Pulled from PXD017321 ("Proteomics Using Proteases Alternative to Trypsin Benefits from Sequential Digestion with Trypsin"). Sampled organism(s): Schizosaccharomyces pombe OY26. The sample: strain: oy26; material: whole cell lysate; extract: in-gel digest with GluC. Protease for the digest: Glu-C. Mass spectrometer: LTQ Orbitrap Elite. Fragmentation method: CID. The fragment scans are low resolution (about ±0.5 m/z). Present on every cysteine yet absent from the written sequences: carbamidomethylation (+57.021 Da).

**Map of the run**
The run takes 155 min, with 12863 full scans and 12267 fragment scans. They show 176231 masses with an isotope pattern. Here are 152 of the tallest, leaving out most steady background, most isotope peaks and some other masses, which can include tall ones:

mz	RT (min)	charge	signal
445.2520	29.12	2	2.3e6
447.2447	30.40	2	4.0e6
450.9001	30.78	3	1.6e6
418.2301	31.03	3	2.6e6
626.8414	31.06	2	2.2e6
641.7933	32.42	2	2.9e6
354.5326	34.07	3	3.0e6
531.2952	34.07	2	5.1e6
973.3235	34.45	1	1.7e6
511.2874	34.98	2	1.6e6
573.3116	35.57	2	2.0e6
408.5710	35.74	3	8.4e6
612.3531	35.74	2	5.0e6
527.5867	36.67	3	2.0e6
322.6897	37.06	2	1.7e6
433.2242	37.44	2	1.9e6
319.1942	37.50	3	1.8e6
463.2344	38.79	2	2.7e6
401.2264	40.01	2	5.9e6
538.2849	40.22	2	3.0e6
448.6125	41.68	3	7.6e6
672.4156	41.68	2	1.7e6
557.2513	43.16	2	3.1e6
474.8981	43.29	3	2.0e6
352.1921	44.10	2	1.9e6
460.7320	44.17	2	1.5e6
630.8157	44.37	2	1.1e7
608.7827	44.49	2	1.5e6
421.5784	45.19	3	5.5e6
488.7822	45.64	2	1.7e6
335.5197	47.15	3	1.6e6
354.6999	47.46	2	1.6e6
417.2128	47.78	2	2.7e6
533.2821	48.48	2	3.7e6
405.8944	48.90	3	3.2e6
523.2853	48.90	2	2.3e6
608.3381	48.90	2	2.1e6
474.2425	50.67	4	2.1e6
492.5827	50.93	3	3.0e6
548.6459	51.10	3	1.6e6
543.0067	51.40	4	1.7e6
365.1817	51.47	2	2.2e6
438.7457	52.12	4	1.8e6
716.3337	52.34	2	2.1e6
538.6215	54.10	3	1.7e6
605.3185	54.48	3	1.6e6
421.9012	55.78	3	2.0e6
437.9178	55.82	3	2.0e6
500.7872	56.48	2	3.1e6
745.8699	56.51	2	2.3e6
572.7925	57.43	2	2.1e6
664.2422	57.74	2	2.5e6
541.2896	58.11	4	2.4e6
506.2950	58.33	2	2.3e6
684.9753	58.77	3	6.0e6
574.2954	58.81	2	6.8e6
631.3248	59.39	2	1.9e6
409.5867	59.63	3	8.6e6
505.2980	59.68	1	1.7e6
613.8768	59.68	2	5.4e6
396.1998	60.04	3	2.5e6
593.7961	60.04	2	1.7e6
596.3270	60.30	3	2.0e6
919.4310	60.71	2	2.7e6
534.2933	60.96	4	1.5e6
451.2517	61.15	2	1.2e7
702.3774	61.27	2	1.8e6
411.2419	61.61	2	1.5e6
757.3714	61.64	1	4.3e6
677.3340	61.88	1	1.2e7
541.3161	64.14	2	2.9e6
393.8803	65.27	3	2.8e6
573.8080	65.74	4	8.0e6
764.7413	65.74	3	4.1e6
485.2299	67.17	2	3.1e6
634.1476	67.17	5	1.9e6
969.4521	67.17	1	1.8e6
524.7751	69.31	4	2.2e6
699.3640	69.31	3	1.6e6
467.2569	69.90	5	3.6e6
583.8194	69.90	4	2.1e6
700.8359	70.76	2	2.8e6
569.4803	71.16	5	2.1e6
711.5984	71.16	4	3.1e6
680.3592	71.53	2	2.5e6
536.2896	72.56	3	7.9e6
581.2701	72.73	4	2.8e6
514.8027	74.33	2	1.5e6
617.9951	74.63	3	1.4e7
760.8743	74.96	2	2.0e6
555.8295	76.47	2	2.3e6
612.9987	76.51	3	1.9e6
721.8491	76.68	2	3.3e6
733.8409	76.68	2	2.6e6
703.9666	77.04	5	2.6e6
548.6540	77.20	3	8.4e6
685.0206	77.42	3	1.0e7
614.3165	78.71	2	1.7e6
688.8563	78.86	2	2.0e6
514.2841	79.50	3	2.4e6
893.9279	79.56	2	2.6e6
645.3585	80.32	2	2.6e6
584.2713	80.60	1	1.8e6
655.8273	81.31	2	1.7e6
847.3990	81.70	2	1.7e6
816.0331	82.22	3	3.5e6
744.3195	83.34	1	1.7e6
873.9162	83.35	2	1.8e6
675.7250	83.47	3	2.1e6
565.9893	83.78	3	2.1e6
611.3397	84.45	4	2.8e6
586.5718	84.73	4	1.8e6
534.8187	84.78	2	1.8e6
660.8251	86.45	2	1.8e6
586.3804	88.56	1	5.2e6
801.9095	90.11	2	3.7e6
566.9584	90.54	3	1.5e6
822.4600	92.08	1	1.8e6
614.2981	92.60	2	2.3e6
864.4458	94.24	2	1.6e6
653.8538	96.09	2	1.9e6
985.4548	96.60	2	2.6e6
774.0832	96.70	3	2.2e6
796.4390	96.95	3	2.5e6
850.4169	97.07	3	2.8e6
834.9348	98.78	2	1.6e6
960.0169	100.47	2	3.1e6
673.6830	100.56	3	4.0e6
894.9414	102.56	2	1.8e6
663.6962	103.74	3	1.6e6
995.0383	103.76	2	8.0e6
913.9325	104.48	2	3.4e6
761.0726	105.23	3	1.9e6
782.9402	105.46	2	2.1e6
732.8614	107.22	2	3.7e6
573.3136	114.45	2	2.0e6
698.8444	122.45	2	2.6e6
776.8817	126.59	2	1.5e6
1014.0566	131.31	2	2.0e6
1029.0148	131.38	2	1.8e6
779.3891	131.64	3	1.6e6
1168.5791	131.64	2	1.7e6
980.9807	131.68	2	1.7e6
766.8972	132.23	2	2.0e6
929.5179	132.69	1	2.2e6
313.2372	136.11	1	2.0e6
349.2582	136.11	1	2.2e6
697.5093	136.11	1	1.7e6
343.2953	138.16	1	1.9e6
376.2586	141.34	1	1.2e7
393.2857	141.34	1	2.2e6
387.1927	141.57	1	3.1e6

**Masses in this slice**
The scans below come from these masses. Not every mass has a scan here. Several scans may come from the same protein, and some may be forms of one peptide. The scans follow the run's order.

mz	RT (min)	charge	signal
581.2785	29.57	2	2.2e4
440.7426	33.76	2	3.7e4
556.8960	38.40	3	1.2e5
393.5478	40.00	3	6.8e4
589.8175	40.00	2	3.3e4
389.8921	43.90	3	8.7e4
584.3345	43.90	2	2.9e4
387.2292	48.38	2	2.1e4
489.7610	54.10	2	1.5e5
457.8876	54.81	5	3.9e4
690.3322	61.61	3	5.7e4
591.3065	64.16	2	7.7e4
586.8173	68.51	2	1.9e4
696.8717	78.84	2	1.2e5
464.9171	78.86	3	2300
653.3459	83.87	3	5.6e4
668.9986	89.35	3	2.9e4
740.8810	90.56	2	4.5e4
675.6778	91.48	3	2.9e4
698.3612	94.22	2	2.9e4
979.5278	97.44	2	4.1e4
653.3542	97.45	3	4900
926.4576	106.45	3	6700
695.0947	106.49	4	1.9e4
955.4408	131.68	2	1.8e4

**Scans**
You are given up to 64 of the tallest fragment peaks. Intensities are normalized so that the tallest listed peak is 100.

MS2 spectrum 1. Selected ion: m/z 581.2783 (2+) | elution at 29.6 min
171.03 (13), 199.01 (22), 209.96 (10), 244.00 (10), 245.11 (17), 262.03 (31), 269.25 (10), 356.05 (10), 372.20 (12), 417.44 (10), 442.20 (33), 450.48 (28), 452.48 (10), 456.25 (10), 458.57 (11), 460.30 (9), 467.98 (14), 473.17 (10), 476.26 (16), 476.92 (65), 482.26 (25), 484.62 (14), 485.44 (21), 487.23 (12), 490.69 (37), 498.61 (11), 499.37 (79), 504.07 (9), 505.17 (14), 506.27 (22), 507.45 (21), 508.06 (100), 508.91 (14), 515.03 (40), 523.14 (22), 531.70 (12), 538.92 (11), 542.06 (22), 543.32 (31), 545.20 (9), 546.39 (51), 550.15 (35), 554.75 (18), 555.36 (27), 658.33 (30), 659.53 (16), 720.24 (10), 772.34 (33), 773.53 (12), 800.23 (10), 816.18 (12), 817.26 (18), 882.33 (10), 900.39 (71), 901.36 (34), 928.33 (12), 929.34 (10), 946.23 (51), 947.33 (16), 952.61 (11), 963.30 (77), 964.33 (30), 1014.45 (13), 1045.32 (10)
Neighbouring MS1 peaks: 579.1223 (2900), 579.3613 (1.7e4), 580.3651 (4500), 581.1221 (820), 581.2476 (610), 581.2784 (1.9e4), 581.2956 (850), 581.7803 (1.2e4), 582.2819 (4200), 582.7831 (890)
Best match: VVSRTDNQNE
Estimated probability: 0.99
Annotated peaks: 963.30: y8+, 900.39: b8+, 901.36: b8+ isotope, 772.34: b7+, 442.20: b4+, 262.03: y2+, 543.32: b5+, 658.33: b6+, 964.33: y8+ isotope, 482.26: y8++, 199.01: b2+, 1014.45: b9+, 171.03: a2+, 531.70: y9++, 773.53: b7+ isotope, 882.33: b8-H2O+, 244.00: y2-H2O+, 720.24: y6+, 504.07: y4+

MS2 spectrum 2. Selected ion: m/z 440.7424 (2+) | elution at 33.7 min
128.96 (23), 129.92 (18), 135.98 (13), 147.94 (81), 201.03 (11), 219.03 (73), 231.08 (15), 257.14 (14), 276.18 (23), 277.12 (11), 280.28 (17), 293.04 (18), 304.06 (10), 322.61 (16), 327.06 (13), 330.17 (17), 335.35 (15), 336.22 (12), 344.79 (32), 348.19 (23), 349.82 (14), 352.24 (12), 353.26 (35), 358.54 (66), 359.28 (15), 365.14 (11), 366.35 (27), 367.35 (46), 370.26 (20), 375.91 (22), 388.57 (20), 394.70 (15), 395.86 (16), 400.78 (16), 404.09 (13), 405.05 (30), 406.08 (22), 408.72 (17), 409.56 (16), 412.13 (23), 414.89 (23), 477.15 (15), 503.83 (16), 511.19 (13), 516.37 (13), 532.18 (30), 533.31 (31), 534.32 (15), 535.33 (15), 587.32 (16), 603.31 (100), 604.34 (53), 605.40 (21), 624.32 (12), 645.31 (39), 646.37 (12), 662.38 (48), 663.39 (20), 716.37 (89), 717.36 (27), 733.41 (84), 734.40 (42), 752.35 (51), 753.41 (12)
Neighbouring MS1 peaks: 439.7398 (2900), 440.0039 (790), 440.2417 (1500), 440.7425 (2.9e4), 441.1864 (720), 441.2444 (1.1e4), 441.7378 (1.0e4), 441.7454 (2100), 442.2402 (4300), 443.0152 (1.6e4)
Best match: KKLYEAE
Estimated probability: 0.99
Annotated peaks: 716.37: b6-NH3+, 733.41: b6+, 147.94: y1+, 219.03: y2+, 752.35: y6+, 662.38: b5+, 367.35: b6++, 734.40: b6+ isotope, 645.31: b5-NH3+, 353.26: b3-NH3+, 533.31: b4+, 717.36: b6-NH3+ isotope, 348.19: y3+, 663.39: b5+ isotope, 370.26: b3+, 257.14: b2+, 511.19: y4+, 135.98: immonium Y, 646.37: b5-NH3+ isotope, 753.41: y6+ isotope, 352.24: b3-H2O+, 624.32: y5+, 201.03: y2-H2O+

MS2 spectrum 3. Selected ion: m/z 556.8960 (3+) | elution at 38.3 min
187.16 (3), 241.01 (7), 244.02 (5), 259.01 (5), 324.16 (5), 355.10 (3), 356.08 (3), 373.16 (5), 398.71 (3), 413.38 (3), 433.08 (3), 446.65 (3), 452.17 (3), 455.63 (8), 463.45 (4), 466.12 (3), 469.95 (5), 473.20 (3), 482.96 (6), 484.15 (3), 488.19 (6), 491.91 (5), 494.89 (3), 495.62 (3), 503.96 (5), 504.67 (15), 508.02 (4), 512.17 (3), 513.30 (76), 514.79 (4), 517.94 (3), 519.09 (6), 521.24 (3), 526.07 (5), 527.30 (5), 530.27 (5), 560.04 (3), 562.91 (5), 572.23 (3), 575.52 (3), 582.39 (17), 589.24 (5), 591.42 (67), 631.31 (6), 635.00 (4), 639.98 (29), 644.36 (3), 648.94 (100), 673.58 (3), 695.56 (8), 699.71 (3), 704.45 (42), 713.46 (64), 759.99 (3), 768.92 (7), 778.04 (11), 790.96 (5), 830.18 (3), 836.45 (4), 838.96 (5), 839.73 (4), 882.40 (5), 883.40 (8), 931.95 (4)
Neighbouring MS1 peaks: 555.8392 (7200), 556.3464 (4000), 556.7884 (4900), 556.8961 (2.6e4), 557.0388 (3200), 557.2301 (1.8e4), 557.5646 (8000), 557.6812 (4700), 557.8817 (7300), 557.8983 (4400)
Best match: no confident match

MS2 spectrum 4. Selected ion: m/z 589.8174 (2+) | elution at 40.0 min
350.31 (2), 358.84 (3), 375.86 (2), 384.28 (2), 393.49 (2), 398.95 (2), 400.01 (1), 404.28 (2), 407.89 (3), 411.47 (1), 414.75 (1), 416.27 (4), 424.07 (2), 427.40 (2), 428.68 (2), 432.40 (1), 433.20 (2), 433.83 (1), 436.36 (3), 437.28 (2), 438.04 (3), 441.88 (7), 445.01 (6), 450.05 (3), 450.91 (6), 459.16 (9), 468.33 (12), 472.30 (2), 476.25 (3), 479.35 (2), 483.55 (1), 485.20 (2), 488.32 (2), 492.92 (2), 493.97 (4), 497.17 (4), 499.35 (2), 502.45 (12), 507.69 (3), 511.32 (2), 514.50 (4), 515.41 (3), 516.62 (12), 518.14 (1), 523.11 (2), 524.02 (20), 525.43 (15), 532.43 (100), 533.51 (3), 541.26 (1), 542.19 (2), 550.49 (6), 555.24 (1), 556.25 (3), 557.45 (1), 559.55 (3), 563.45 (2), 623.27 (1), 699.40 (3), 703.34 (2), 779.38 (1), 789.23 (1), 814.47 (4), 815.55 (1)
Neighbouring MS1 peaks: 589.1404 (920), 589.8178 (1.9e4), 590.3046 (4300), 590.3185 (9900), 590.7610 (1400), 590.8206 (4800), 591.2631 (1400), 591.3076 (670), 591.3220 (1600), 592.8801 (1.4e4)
Best match: DAGRRFKSLE
Estimated probability: 0.98
Annotated peaks: 532.43: y9++, 516.62: b9++, 468.33: y7++, 459.16: y4-NH3+ or y7-H2O++, 814.47: b7-NH3+, 476.25: y4+, 556.25: b5+, 703.34: b6+, 815.55: b7-NH3+ isotope

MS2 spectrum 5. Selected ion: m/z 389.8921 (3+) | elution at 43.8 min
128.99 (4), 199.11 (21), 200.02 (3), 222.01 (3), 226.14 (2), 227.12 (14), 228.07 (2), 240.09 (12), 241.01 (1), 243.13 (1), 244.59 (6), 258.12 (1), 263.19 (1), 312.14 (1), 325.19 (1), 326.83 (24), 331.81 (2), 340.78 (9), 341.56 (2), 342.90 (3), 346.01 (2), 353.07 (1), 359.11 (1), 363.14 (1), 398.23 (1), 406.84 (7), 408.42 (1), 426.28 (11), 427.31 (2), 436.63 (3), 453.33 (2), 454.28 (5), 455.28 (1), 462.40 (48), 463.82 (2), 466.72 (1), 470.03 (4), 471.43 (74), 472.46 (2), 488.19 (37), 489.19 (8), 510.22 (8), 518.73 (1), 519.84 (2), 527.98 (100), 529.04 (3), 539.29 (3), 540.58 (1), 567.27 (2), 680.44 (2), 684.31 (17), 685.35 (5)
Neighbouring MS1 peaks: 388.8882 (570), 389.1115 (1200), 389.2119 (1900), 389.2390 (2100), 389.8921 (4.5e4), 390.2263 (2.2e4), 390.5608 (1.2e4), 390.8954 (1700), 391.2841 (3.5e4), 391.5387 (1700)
Best match: ILEKPVPKDE
Estimated probability: 0.99
Annotated peaks: 527.98: y9++, 471.43: y8++, 462.40: y8-H2O++, 488.19: y4+, 199.11: a2+, 684.31: y6+, 227.12: b2+, 340.78: b6++, 489.19: y4+ isotope, 406.84: y7++, 244.59: y4++, 685.35: y6+ isotope, 342.90: y6++, 680.44: b6+

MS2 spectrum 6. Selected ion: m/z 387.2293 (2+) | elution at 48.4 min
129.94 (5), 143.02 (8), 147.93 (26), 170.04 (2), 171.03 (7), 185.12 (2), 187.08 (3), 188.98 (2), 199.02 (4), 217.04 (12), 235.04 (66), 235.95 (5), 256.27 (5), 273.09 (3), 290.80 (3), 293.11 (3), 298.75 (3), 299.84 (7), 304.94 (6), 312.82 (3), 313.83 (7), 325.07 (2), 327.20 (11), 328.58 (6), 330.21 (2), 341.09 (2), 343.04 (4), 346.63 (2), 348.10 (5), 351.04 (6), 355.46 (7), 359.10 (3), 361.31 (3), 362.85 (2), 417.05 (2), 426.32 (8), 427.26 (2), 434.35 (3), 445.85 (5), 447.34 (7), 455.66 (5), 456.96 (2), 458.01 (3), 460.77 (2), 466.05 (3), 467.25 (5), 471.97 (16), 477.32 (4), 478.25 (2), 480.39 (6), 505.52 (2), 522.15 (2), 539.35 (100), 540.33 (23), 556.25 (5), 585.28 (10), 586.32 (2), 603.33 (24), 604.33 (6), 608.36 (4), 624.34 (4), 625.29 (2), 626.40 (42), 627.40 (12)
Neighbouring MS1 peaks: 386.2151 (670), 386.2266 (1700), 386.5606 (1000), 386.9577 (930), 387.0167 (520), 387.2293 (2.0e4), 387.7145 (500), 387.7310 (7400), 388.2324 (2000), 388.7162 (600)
Best match: AVRVLSE
Estimated probability: 0.99
Annotated peaks: 539.35: b5+, 235.04: y2+, 626.40: b6+, 147.93: y1+, 603.33: y5+, 540.33: b5+ isotope, 627.40: b6+ isotope, 217.04: y2-H2O+, 327.20: b3+, 585.28: y5-H2O+, 143.02: a2+, 426.32: b4+, 171.03: b2+, 604.33: y5+ isotope, 348.10: y3+, 608.36: b6-H2O+, 427.26: b4+ isotope

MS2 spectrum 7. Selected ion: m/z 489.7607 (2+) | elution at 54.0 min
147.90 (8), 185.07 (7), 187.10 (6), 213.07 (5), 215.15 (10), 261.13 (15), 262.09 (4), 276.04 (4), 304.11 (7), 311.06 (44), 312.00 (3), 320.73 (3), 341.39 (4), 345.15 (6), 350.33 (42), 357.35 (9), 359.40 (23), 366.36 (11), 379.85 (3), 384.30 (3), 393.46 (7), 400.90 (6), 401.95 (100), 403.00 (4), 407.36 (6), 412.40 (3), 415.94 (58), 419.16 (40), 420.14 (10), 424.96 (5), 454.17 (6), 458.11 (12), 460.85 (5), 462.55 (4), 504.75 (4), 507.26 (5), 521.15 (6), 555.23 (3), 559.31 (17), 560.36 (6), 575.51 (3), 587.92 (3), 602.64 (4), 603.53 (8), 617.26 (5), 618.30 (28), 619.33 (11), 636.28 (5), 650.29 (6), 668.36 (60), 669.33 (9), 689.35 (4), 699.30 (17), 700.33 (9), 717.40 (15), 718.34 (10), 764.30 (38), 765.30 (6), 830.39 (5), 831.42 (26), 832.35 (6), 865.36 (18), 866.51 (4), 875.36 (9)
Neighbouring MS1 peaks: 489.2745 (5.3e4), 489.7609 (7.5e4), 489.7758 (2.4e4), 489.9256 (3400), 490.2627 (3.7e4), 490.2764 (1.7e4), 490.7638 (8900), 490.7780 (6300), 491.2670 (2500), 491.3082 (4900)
Best match: ITKDPIYE
Estimated probability: 0.99
Annotated peaks: 668.36: b6+, 311.06: y2+, 764.30: y6+, 618.30: y5-H2O+, 831.42: b7+, 865.36: y7+, 458.11: b4+, 619.33: y5-H2O+ isotope, 215.15: b2+, 669.33: b6+ isotope, 147.90: y1+, 187.10: a2+, 650.29: b6-H2O+, 765.30: y6+ isotope, 521.15: y4+, 832.35: b7+ isotope, 636.28: y5+, 866.51: y7+ isotope, 555.23: b5+

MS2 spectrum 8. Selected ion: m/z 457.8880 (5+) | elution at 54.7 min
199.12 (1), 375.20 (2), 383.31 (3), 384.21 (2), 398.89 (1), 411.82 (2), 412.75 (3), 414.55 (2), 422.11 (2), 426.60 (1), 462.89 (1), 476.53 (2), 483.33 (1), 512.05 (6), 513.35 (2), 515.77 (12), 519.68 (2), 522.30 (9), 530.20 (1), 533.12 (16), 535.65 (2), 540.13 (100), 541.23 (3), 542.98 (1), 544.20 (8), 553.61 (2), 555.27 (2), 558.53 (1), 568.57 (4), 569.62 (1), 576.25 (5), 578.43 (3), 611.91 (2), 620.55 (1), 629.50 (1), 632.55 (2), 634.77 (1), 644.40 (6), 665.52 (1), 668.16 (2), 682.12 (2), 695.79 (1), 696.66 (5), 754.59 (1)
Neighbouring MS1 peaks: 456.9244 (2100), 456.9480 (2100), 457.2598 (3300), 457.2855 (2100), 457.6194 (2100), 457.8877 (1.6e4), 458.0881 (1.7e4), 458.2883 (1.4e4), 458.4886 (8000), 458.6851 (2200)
Best match: no reliable match

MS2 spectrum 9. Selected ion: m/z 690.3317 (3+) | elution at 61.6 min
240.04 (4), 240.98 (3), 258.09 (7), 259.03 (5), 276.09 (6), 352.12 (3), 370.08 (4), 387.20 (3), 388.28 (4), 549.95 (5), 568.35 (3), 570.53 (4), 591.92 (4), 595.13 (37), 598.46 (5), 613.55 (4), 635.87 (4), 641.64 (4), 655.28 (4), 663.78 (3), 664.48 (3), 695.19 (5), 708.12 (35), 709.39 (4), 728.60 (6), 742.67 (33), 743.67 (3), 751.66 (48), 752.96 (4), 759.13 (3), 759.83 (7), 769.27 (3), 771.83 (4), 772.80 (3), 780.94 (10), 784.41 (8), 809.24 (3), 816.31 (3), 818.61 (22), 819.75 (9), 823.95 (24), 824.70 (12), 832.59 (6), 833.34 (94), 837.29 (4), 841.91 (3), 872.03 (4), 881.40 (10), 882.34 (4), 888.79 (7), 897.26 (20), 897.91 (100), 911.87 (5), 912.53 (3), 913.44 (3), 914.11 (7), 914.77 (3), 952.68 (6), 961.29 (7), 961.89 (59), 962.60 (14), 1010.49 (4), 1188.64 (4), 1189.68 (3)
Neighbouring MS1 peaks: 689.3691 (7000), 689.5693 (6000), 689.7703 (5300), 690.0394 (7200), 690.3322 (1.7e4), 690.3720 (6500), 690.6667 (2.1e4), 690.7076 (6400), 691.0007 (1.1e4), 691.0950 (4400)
Best match: IYKPISGRASDPESYEQE
Estimated probability: 0.98
Annotated peaks: 897.91: b16++, 833.34: b15++ or y15++, 961.89: b17++, 751.66: b14++, 595.13: b11++, 708.12: b13++, 742.67: b14-H2O++, 823.95: b15-H2O++ or y15-H2O++, 897.26: y16++, 881.40: y7+, 784.41: y6+, 276.09: y2+, 655.28: y5+, 882.34: y7+ isotope, 1188.64: b11+, 568.35: y4+, 1189.68: b11+ isotope

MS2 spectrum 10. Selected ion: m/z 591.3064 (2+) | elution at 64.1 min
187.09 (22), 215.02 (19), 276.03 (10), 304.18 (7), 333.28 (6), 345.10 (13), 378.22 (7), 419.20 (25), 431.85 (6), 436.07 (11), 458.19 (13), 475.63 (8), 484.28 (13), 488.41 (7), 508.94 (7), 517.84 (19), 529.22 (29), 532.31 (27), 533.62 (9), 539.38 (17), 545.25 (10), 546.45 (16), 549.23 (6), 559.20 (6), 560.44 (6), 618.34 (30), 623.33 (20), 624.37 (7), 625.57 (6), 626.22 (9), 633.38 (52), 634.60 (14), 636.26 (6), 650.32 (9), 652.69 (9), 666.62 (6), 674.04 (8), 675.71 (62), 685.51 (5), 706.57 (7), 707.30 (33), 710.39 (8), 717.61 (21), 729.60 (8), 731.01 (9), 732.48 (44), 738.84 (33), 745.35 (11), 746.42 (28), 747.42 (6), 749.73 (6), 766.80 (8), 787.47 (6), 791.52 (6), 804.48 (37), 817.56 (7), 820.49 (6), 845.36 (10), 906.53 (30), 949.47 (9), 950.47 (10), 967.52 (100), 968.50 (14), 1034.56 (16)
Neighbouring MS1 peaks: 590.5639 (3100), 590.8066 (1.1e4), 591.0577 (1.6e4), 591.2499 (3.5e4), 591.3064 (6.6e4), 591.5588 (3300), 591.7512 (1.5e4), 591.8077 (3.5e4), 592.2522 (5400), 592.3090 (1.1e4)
Best match: TLYSVKVDQE
Estimated probability: 0.99
Annotated peaks: 967.52: y8+, 804.48: y7+, 906.53: b8+, 618.34: y5+, 187.09: a2+, 517.84: b9++, 215.02: b2+, 1034.56: b9+, 968.50: y8+ isotope, 484.28: y8++, 276.03: y2+, 950.47: y8-NH3+, 949.47: y8-H2O+, 378.22: b3+, 787.47: y7-NH3+, 791.52: b7+

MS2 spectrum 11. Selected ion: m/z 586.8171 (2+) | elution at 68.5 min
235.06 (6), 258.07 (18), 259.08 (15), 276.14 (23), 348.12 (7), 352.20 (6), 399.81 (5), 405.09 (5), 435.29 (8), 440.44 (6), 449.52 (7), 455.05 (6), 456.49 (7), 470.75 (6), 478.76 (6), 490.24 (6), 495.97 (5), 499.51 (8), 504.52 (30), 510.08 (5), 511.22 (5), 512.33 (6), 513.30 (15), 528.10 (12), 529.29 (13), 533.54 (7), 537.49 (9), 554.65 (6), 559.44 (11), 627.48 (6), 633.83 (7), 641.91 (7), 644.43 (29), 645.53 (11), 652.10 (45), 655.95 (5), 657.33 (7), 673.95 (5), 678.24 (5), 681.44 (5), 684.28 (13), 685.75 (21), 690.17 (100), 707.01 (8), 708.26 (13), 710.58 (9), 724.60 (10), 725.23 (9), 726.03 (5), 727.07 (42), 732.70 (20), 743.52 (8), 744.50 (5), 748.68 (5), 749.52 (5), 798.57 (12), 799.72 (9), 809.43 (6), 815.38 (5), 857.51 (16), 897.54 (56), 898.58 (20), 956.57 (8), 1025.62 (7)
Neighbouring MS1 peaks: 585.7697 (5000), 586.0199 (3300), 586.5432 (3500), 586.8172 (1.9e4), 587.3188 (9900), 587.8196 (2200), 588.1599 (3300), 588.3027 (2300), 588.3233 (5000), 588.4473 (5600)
Best match: TDVNVRLVQE
Estimated probability: 0.99
Annotated peaks: 897.54: b8+, 644.43: y5+, 276.14: y2+, 898.58: b8+ isotope, 258.07: y2-H2O+, 857.51: y7+, 513.30: b9++, 529.29: b5+, 798.57: b7+, 645.53: y5+ isotope, 743.52: y6+, 956.57: y8+, 1025.62: b9+, 478.76: y8++, 512.33: b5-NH3+, 511.22: b5-H2O+

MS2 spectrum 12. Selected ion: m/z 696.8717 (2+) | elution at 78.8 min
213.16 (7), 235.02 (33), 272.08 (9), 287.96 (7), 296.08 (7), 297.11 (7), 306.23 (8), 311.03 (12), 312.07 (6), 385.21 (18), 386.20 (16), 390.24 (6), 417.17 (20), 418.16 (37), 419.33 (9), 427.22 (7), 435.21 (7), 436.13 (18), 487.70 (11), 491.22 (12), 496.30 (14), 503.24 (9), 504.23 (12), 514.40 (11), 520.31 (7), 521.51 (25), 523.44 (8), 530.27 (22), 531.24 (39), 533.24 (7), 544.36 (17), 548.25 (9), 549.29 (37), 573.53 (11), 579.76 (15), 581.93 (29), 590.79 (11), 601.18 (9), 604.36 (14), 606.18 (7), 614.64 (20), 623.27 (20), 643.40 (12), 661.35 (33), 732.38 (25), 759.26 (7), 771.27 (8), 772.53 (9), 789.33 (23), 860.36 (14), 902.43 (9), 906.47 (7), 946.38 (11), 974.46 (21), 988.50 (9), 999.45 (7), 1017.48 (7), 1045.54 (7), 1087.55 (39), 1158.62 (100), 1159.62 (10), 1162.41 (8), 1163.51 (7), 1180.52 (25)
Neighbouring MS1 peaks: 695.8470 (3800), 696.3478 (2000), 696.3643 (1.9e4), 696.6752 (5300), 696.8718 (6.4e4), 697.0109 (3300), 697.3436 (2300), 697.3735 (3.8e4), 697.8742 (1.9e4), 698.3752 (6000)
Best match: IVYDLQKNLASE
Estimated probability: 0.99
Annotated peaks: 1158.62: b10+, 1087.55: b9+, 235.02: y2+, 661.35: y6+, 732.38: b6+, 1180.52: y10+, 789.33: y7+, 974.46: b8+, 623.27: b11++, 544.36: b9++, 579.76: b10++, 860.36: b7+, 604.36: b5+, 491.22: b4+, 590.79: y10++, 487.70: b8++, 1159.62: b10+ isotope, 902.43: y8+, 306.23: y3+, 533.24: y5+, 213.16: b2+, 1017.48: y9+, 999.45: y9-H2O+

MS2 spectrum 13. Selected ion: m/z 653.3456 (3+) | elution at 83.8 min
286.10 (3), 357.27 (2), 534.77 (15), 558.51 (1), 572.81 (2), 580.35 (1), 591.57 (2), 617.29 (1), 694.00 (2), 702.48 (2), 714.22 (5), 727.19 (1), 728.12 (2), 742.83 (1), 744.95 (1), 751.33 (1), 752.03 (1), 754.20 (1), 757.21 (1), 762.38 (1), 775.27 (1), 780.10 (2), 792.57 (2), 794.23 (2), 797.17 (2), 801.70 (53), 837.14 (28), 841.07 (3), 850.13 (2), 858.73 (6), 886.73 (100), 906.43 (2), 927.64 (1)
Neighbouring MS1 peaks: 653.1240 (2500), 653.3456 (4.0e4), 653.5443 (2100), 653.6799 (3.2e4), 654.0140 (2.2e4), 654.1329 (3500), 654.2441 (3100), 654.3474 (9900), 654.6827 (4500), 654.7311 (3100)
Best match: SVVAPQVDVSKWSGKELE
Estimated probability: 0.60
Annotated peaks: 886.73: y16++, 801.70: y14++, 837.14: y15++, 534.77: y14+++, 286.10: b3+, 591.57: y16+++, 357.27: b4+

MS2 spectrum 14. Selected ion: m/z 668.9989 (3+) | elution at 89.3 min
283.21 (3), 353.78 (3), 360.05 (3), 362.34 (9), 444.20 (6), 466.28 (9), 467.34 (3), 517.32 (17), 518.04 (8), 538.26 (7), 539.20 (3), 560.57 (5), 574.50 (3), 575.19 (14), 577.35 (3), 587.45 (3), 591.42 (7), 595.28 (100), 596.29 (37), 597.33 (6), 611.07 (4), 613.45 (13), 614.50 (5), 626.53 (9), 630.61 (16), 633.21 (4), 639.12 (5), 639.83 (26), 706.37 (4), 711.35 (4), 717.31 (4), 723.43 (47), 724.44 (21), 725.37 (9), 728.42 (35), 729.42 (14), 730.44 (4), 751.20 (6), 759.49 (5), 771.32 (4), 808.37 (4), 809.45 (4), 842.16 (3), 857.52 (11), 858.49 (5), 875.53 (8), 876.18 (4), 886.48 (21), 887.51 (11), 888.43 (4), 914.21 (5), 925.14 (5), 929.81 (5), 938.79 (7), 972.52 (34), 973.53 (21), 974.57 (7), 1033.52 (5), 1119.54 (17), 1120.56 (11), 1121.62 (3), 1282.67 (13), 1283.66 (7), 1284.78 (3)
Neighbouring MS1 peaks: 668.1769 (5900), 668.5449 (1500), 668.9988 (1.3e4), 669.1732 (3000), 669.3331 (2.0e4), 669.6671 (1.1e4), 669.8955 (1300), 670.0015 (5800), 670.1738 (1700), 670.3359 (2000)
Best match: RVPLFDEDFYKGFRSE
Estimated probability: 0.99
Annotated peaks: 595.28: y5+, 723.43: y6+, 596.29: y5+ isotope, 728.42: b6+, 972.52: b8+, 886.48: y7+, 973.53: b8+ isotope, 724.44: y6+ isotope, 1119.54: b9+, 517.32: y8++, 729.42: b6+ isotope, 575.19: y9++, 1282.67: b10+, 613.45: b5+, 857.52: b7+, 1120.56: b9+ isotope, 887.51: y7+ isotope, 362.34: y6++, 466.28: b4+, 875.53: y14++, 538.26: y4+, 1283.66: b10+ isotope, 858.49: b7+ isotope, 925.14: y15++, 1033.52: y8+, 614.50: b5+ isotope, 539.20: y4+ isotope, 467.34: b4+ isotope, 577.35: y5-H2O+

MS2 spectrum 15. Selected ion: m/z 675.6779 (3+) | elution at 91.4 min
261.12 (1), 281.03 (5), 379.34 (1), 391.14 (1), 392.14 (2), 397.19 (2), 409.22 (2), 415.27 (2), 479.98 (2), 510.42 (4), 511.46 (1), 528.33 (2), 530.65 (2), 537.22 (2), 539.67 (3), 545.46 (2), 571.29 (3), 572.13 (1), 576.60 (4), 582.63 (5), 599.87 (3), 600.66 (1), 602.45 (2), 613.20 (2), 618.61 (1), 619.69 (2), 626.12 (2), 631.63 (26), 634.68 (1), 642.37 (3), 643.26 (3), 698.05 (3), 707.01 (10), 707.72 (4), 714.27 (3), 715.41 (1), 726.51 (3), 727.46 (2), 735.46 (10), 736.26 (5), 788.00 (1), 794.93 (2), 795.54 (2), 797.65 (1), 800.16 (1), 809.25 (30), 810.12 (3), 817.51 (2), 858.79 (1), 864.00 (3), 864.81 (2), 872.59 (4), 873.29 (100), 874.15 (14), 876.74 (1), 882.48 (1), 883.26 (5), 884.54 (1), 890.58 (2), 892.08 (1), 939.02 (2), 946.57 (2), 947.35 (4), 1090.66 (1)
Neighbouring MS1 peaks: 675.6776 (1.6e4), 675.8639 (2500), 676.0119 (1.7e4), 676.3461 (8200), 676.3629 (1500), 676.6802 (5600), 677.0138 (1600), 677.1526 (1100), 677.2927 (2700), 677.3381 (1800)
Best match: unknown

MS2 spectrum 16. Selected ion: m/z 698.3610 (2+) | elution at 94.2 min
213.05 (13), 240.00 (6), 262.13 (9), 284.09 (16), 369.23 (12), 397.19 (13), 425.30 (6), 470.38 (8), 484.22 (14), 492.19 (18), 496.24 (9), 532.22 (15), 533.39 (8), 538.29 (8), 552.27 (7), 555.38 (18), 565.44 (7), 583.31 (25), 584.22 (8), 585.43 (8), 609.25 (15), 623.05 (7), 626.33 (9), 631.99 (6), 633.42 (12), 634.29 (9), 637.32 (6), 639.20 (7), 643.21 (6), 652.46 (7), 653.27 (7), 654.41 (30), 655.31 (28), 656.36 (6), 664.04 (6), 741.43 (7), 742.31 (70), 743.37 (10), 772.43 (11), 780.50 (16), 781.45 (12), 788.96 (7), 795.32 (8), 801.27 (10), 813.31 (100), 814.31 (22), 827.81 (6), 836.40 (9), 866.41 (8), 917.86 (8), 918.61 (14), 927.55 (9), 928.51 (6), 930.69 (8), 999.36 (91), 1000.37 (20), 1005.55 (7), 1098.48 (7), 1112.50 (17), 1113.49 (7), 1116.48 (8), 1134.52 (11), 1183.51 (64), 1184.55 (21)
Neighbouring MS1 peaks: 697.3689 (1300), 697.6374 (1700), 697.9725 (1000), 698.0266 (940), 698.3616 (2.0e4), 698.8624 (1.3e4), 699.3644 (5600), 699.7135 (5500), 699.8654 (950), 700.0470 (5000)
Best match: LVALWASYTEKD
Estimated probability: 0.99
Annotated peaks: 813.31: y7+, 999.36: y8+, 742.31: y6+, 1183.51: y10+, 654.41: b6+, 583.31: b5+, 814.31: y7+ isotope, 1184.55: y10+ isotope, 1000.37: y8+ isotope, 555.38: a5+, 492.19: y4+, 1112.50: y9+, 284.09: b3+, 397.19: b4+, 213.05: b2+, 369.23: a4+, 1134.52: b10+, 743.37: y6+ isotope, 262.13: y2+, 626.33: a6+, 795.32: y7-H2O+, 1116.48: b10-H2O+, 584.22: b5+ isotope, 565.44: b5-H2O+, 741.43: b7+, 1113.49: y9+ isotope, 1005.55: b9+

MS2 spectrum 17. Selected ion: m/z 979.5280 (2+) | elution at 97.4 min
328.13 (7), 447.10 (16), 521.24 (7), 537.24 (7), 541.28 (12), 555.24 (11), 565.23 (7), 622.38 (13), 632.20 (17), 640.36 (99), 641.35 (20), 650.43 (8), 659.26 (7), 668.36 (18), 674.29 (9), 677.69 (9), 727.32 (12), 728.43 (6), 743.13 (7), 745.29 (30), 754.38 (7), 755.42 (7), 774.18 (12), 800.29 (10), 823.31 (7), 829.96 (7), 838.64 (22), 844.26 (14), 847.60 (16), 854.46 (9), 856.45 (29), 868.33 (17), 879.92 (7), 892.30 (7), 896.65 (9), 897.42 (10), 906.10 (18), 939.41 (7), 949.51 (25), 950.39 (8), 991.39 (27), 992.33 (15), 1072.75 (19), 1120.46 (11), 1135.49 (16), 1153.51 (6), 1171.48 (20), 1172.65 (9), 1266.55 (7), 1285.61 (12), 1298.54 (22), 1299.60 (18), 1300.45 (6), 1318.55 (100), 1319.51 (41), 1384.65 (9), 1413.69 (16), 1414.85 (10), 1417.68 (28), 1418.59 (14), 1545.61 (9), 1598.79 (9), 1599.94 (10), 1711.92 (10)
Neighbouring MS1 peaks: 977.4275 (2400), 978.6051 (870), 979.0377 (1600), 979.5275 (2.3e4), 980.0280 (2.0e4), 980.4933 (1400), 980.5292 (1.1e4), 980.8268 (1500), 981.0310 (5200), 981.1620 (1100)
Best match: LSVLKVPTEPAYDGQIVE
Estimated probability: 0.99
Annotated peaks: 1318.55: y12+, 640.36: b6+, 1319.51: y12+ isotope, 856.45: b16++, 1417.68: y13+, 991.39: y9+, 949.51: b9-H2O+, 1298.54: b12+, 641.35: b6+ isotope, 906.10: b17++, 1299.60: b12+ isotope, 1135.49: b11+, 1413.69: b13+, 992.33: y9+ isotope, 1418.59: y13+ isotope, 622.38: b6-H2O+, 541.28: b5+, 1120.46: y10+, 1711.92: b16+, 1414.85: b13+ isotope, 1599.94: b15+ isotope, 1545.61: y14+, 1598.79: b15+, 950.39: b9-H2O+ isotope, 829.96: y15++, 823.31: y7+, 879.92: y16++

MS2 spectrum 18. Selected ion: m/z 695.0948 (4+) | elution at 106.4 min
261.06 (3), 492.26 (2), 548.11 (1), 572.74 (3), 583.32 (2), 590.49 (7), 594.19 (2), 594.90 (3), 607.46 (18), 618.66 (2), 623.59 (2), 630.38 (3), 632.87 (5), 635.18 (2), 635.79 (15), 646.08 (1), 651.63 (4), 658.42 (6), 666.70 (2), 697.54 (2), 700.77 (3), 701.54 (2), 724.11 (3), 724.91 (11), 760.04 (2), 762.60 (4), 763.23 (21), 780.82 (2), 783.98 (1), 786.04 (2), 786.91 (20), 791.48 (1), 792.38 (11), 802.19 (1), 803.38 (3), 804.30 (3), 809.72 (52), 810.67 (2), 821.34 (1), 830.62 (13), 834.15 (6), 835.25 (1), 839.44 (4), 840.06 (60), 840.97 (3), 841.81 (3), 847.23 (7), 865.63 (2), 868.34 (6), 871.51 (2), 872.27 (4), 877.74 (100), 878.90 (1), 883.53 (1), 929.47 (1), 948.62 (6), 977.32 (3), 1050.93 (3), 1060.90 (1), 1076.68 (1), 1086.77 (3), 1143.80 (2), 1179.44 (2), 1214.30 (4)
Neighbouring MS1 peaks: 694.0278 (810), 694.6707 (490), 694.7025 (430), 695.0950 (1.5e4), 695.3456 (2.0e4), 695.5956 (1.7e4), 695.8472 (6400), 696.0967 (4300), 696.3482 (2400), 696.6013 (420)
Best match: DAKKYTDAINGLLNHQIGFADACIE
Estimated probability: 0.95
Annotated peaks: 877.74: b24+++, 840.06: b23+++, 607.46: y5+, 792.38: y14-NH3++ or y14-H2O++, 948.62: b17++, 261.06: y2+, 804.30: b7-H2O+

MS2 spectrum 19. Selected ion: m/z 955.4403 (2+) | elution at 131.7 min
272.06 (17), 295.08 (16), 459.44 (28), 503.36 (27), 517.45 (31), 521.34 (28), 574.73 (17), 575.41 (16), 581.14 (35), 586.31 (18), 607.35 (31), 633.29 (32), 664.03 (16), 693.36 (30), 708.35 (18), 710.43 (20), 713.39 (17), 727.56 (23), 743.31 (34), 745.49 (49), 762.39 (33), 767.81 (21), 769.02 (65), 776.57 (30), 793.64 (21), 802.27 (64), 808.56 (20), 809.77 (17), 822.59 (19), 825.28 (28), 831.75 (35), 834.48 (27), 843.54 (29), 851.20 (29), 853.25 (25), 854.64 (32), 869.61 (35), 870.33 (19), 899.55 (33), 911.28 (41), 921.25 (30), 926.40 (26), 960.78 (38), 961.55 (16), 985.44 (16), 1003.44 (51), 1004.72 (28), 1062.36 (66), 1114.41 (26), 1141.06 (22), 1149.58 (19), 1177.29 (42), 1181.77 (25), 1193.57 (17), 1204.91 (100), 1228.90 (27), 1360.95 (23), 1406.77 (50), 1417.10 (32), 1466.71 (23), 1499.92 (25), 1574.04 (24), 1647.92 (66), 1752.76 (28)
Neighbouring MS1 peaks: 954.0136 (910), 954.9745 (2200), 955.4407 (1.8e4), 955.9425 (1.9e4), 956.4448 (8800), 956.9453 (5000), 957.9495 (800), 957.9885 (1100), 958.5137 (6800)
Best match: [Acetyl]-MEDVDLGFLSQEKLDE
Estimated probability: 0.99
Annotated peaks: 1062.36: b9+, 1647.92: b14+, 802.27: b7+, 1406.77: b12+, 745.49: b6+, 633.29: y5+, 517.45: b4+, 727.56: b6-H2O+, 1149.58: b10+

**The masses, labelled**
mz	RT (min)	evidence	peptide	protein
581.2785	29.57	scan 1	VVSRTDNQNE	hob1
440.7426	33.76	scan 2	KKLYEAE	hob1
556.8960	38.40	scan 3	unassigned	-
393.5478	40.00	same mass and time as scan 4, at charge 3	DAGRRFKSLE	hob1
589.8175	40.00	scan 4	DAGRRFKSLE	hob1
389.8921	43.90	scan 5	ILEKPVPKDE	SPAC27F1.06c
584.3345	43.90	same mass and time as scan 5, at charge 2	ILEKPVPKDE	SPAC27F1.06c
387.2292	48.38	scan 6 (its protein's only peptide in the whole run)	AVRVLSE	ght2 (rests on one peptide)
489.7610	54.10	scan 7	ITKDPIYE	hob1
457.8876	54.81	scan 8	unassigned	-
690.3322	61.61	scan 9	IYKPISGRASDPESYEQE	hob1
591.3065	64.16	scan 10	TLYSVKVDQE	SPAC27F1.06c
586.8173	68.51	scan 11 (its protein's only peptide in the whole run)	TDVNVRLVQE	srp54 (rests on one peptide)
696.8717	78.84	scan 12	IVYDLQKNLASE	hob1
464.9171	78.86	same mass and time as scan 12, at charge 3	IVYDLQKNLASE	hob1
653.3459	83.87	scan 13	SVVAPQVDVSKWSGKELE (uncertain)	sec67, if the peptide is right
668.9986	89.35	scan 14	RVPLFDEDFYKGFRSE	SPAC27F1.06c
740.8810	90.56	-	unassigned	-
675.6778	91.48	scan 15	unassigned	-
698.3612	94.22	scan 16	LVALWASYTEKD	sec67
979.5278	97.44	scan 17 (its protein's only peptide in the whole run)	LSVLKVPTEPAYDGQIVE	SPCC777.06c (rests on one peptide)
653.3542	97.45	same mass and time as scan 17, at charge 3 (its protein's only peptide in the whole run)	LSVLKVPTEPAYDGQIVE	SPCC777.06c (rests on one peptide)
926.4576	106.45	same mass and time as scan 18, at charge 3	DAKKYTDAINGLLNHQIGFADACIE	hob1
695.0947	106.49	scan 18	DAKKYTDAINGLLNHQIGFADACIE	hob1
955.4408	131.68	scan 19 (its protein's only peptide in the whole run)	[Acetyl]-MEDVDLGFLSQEKLDE	SPAC13G6.09 (rests on one peptide)

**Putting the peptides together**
- Scans 1, 2, 4, 7, 9, 12 and 18: 7 peptides of Protein hob1 (hob1, O74352). These scans cover residues 26-43, 52-94, 109-120, 178-184 and 436-445 of its 466 residues.
- Scans 5, 10 and 14: 3 peptides of Probable peptidyl-prolyl cis-trans isomerase C27F1.06c (SPAC27F1.06c, Q10175). These scans cover residues 6-31 and 189-198 of its 362 residues.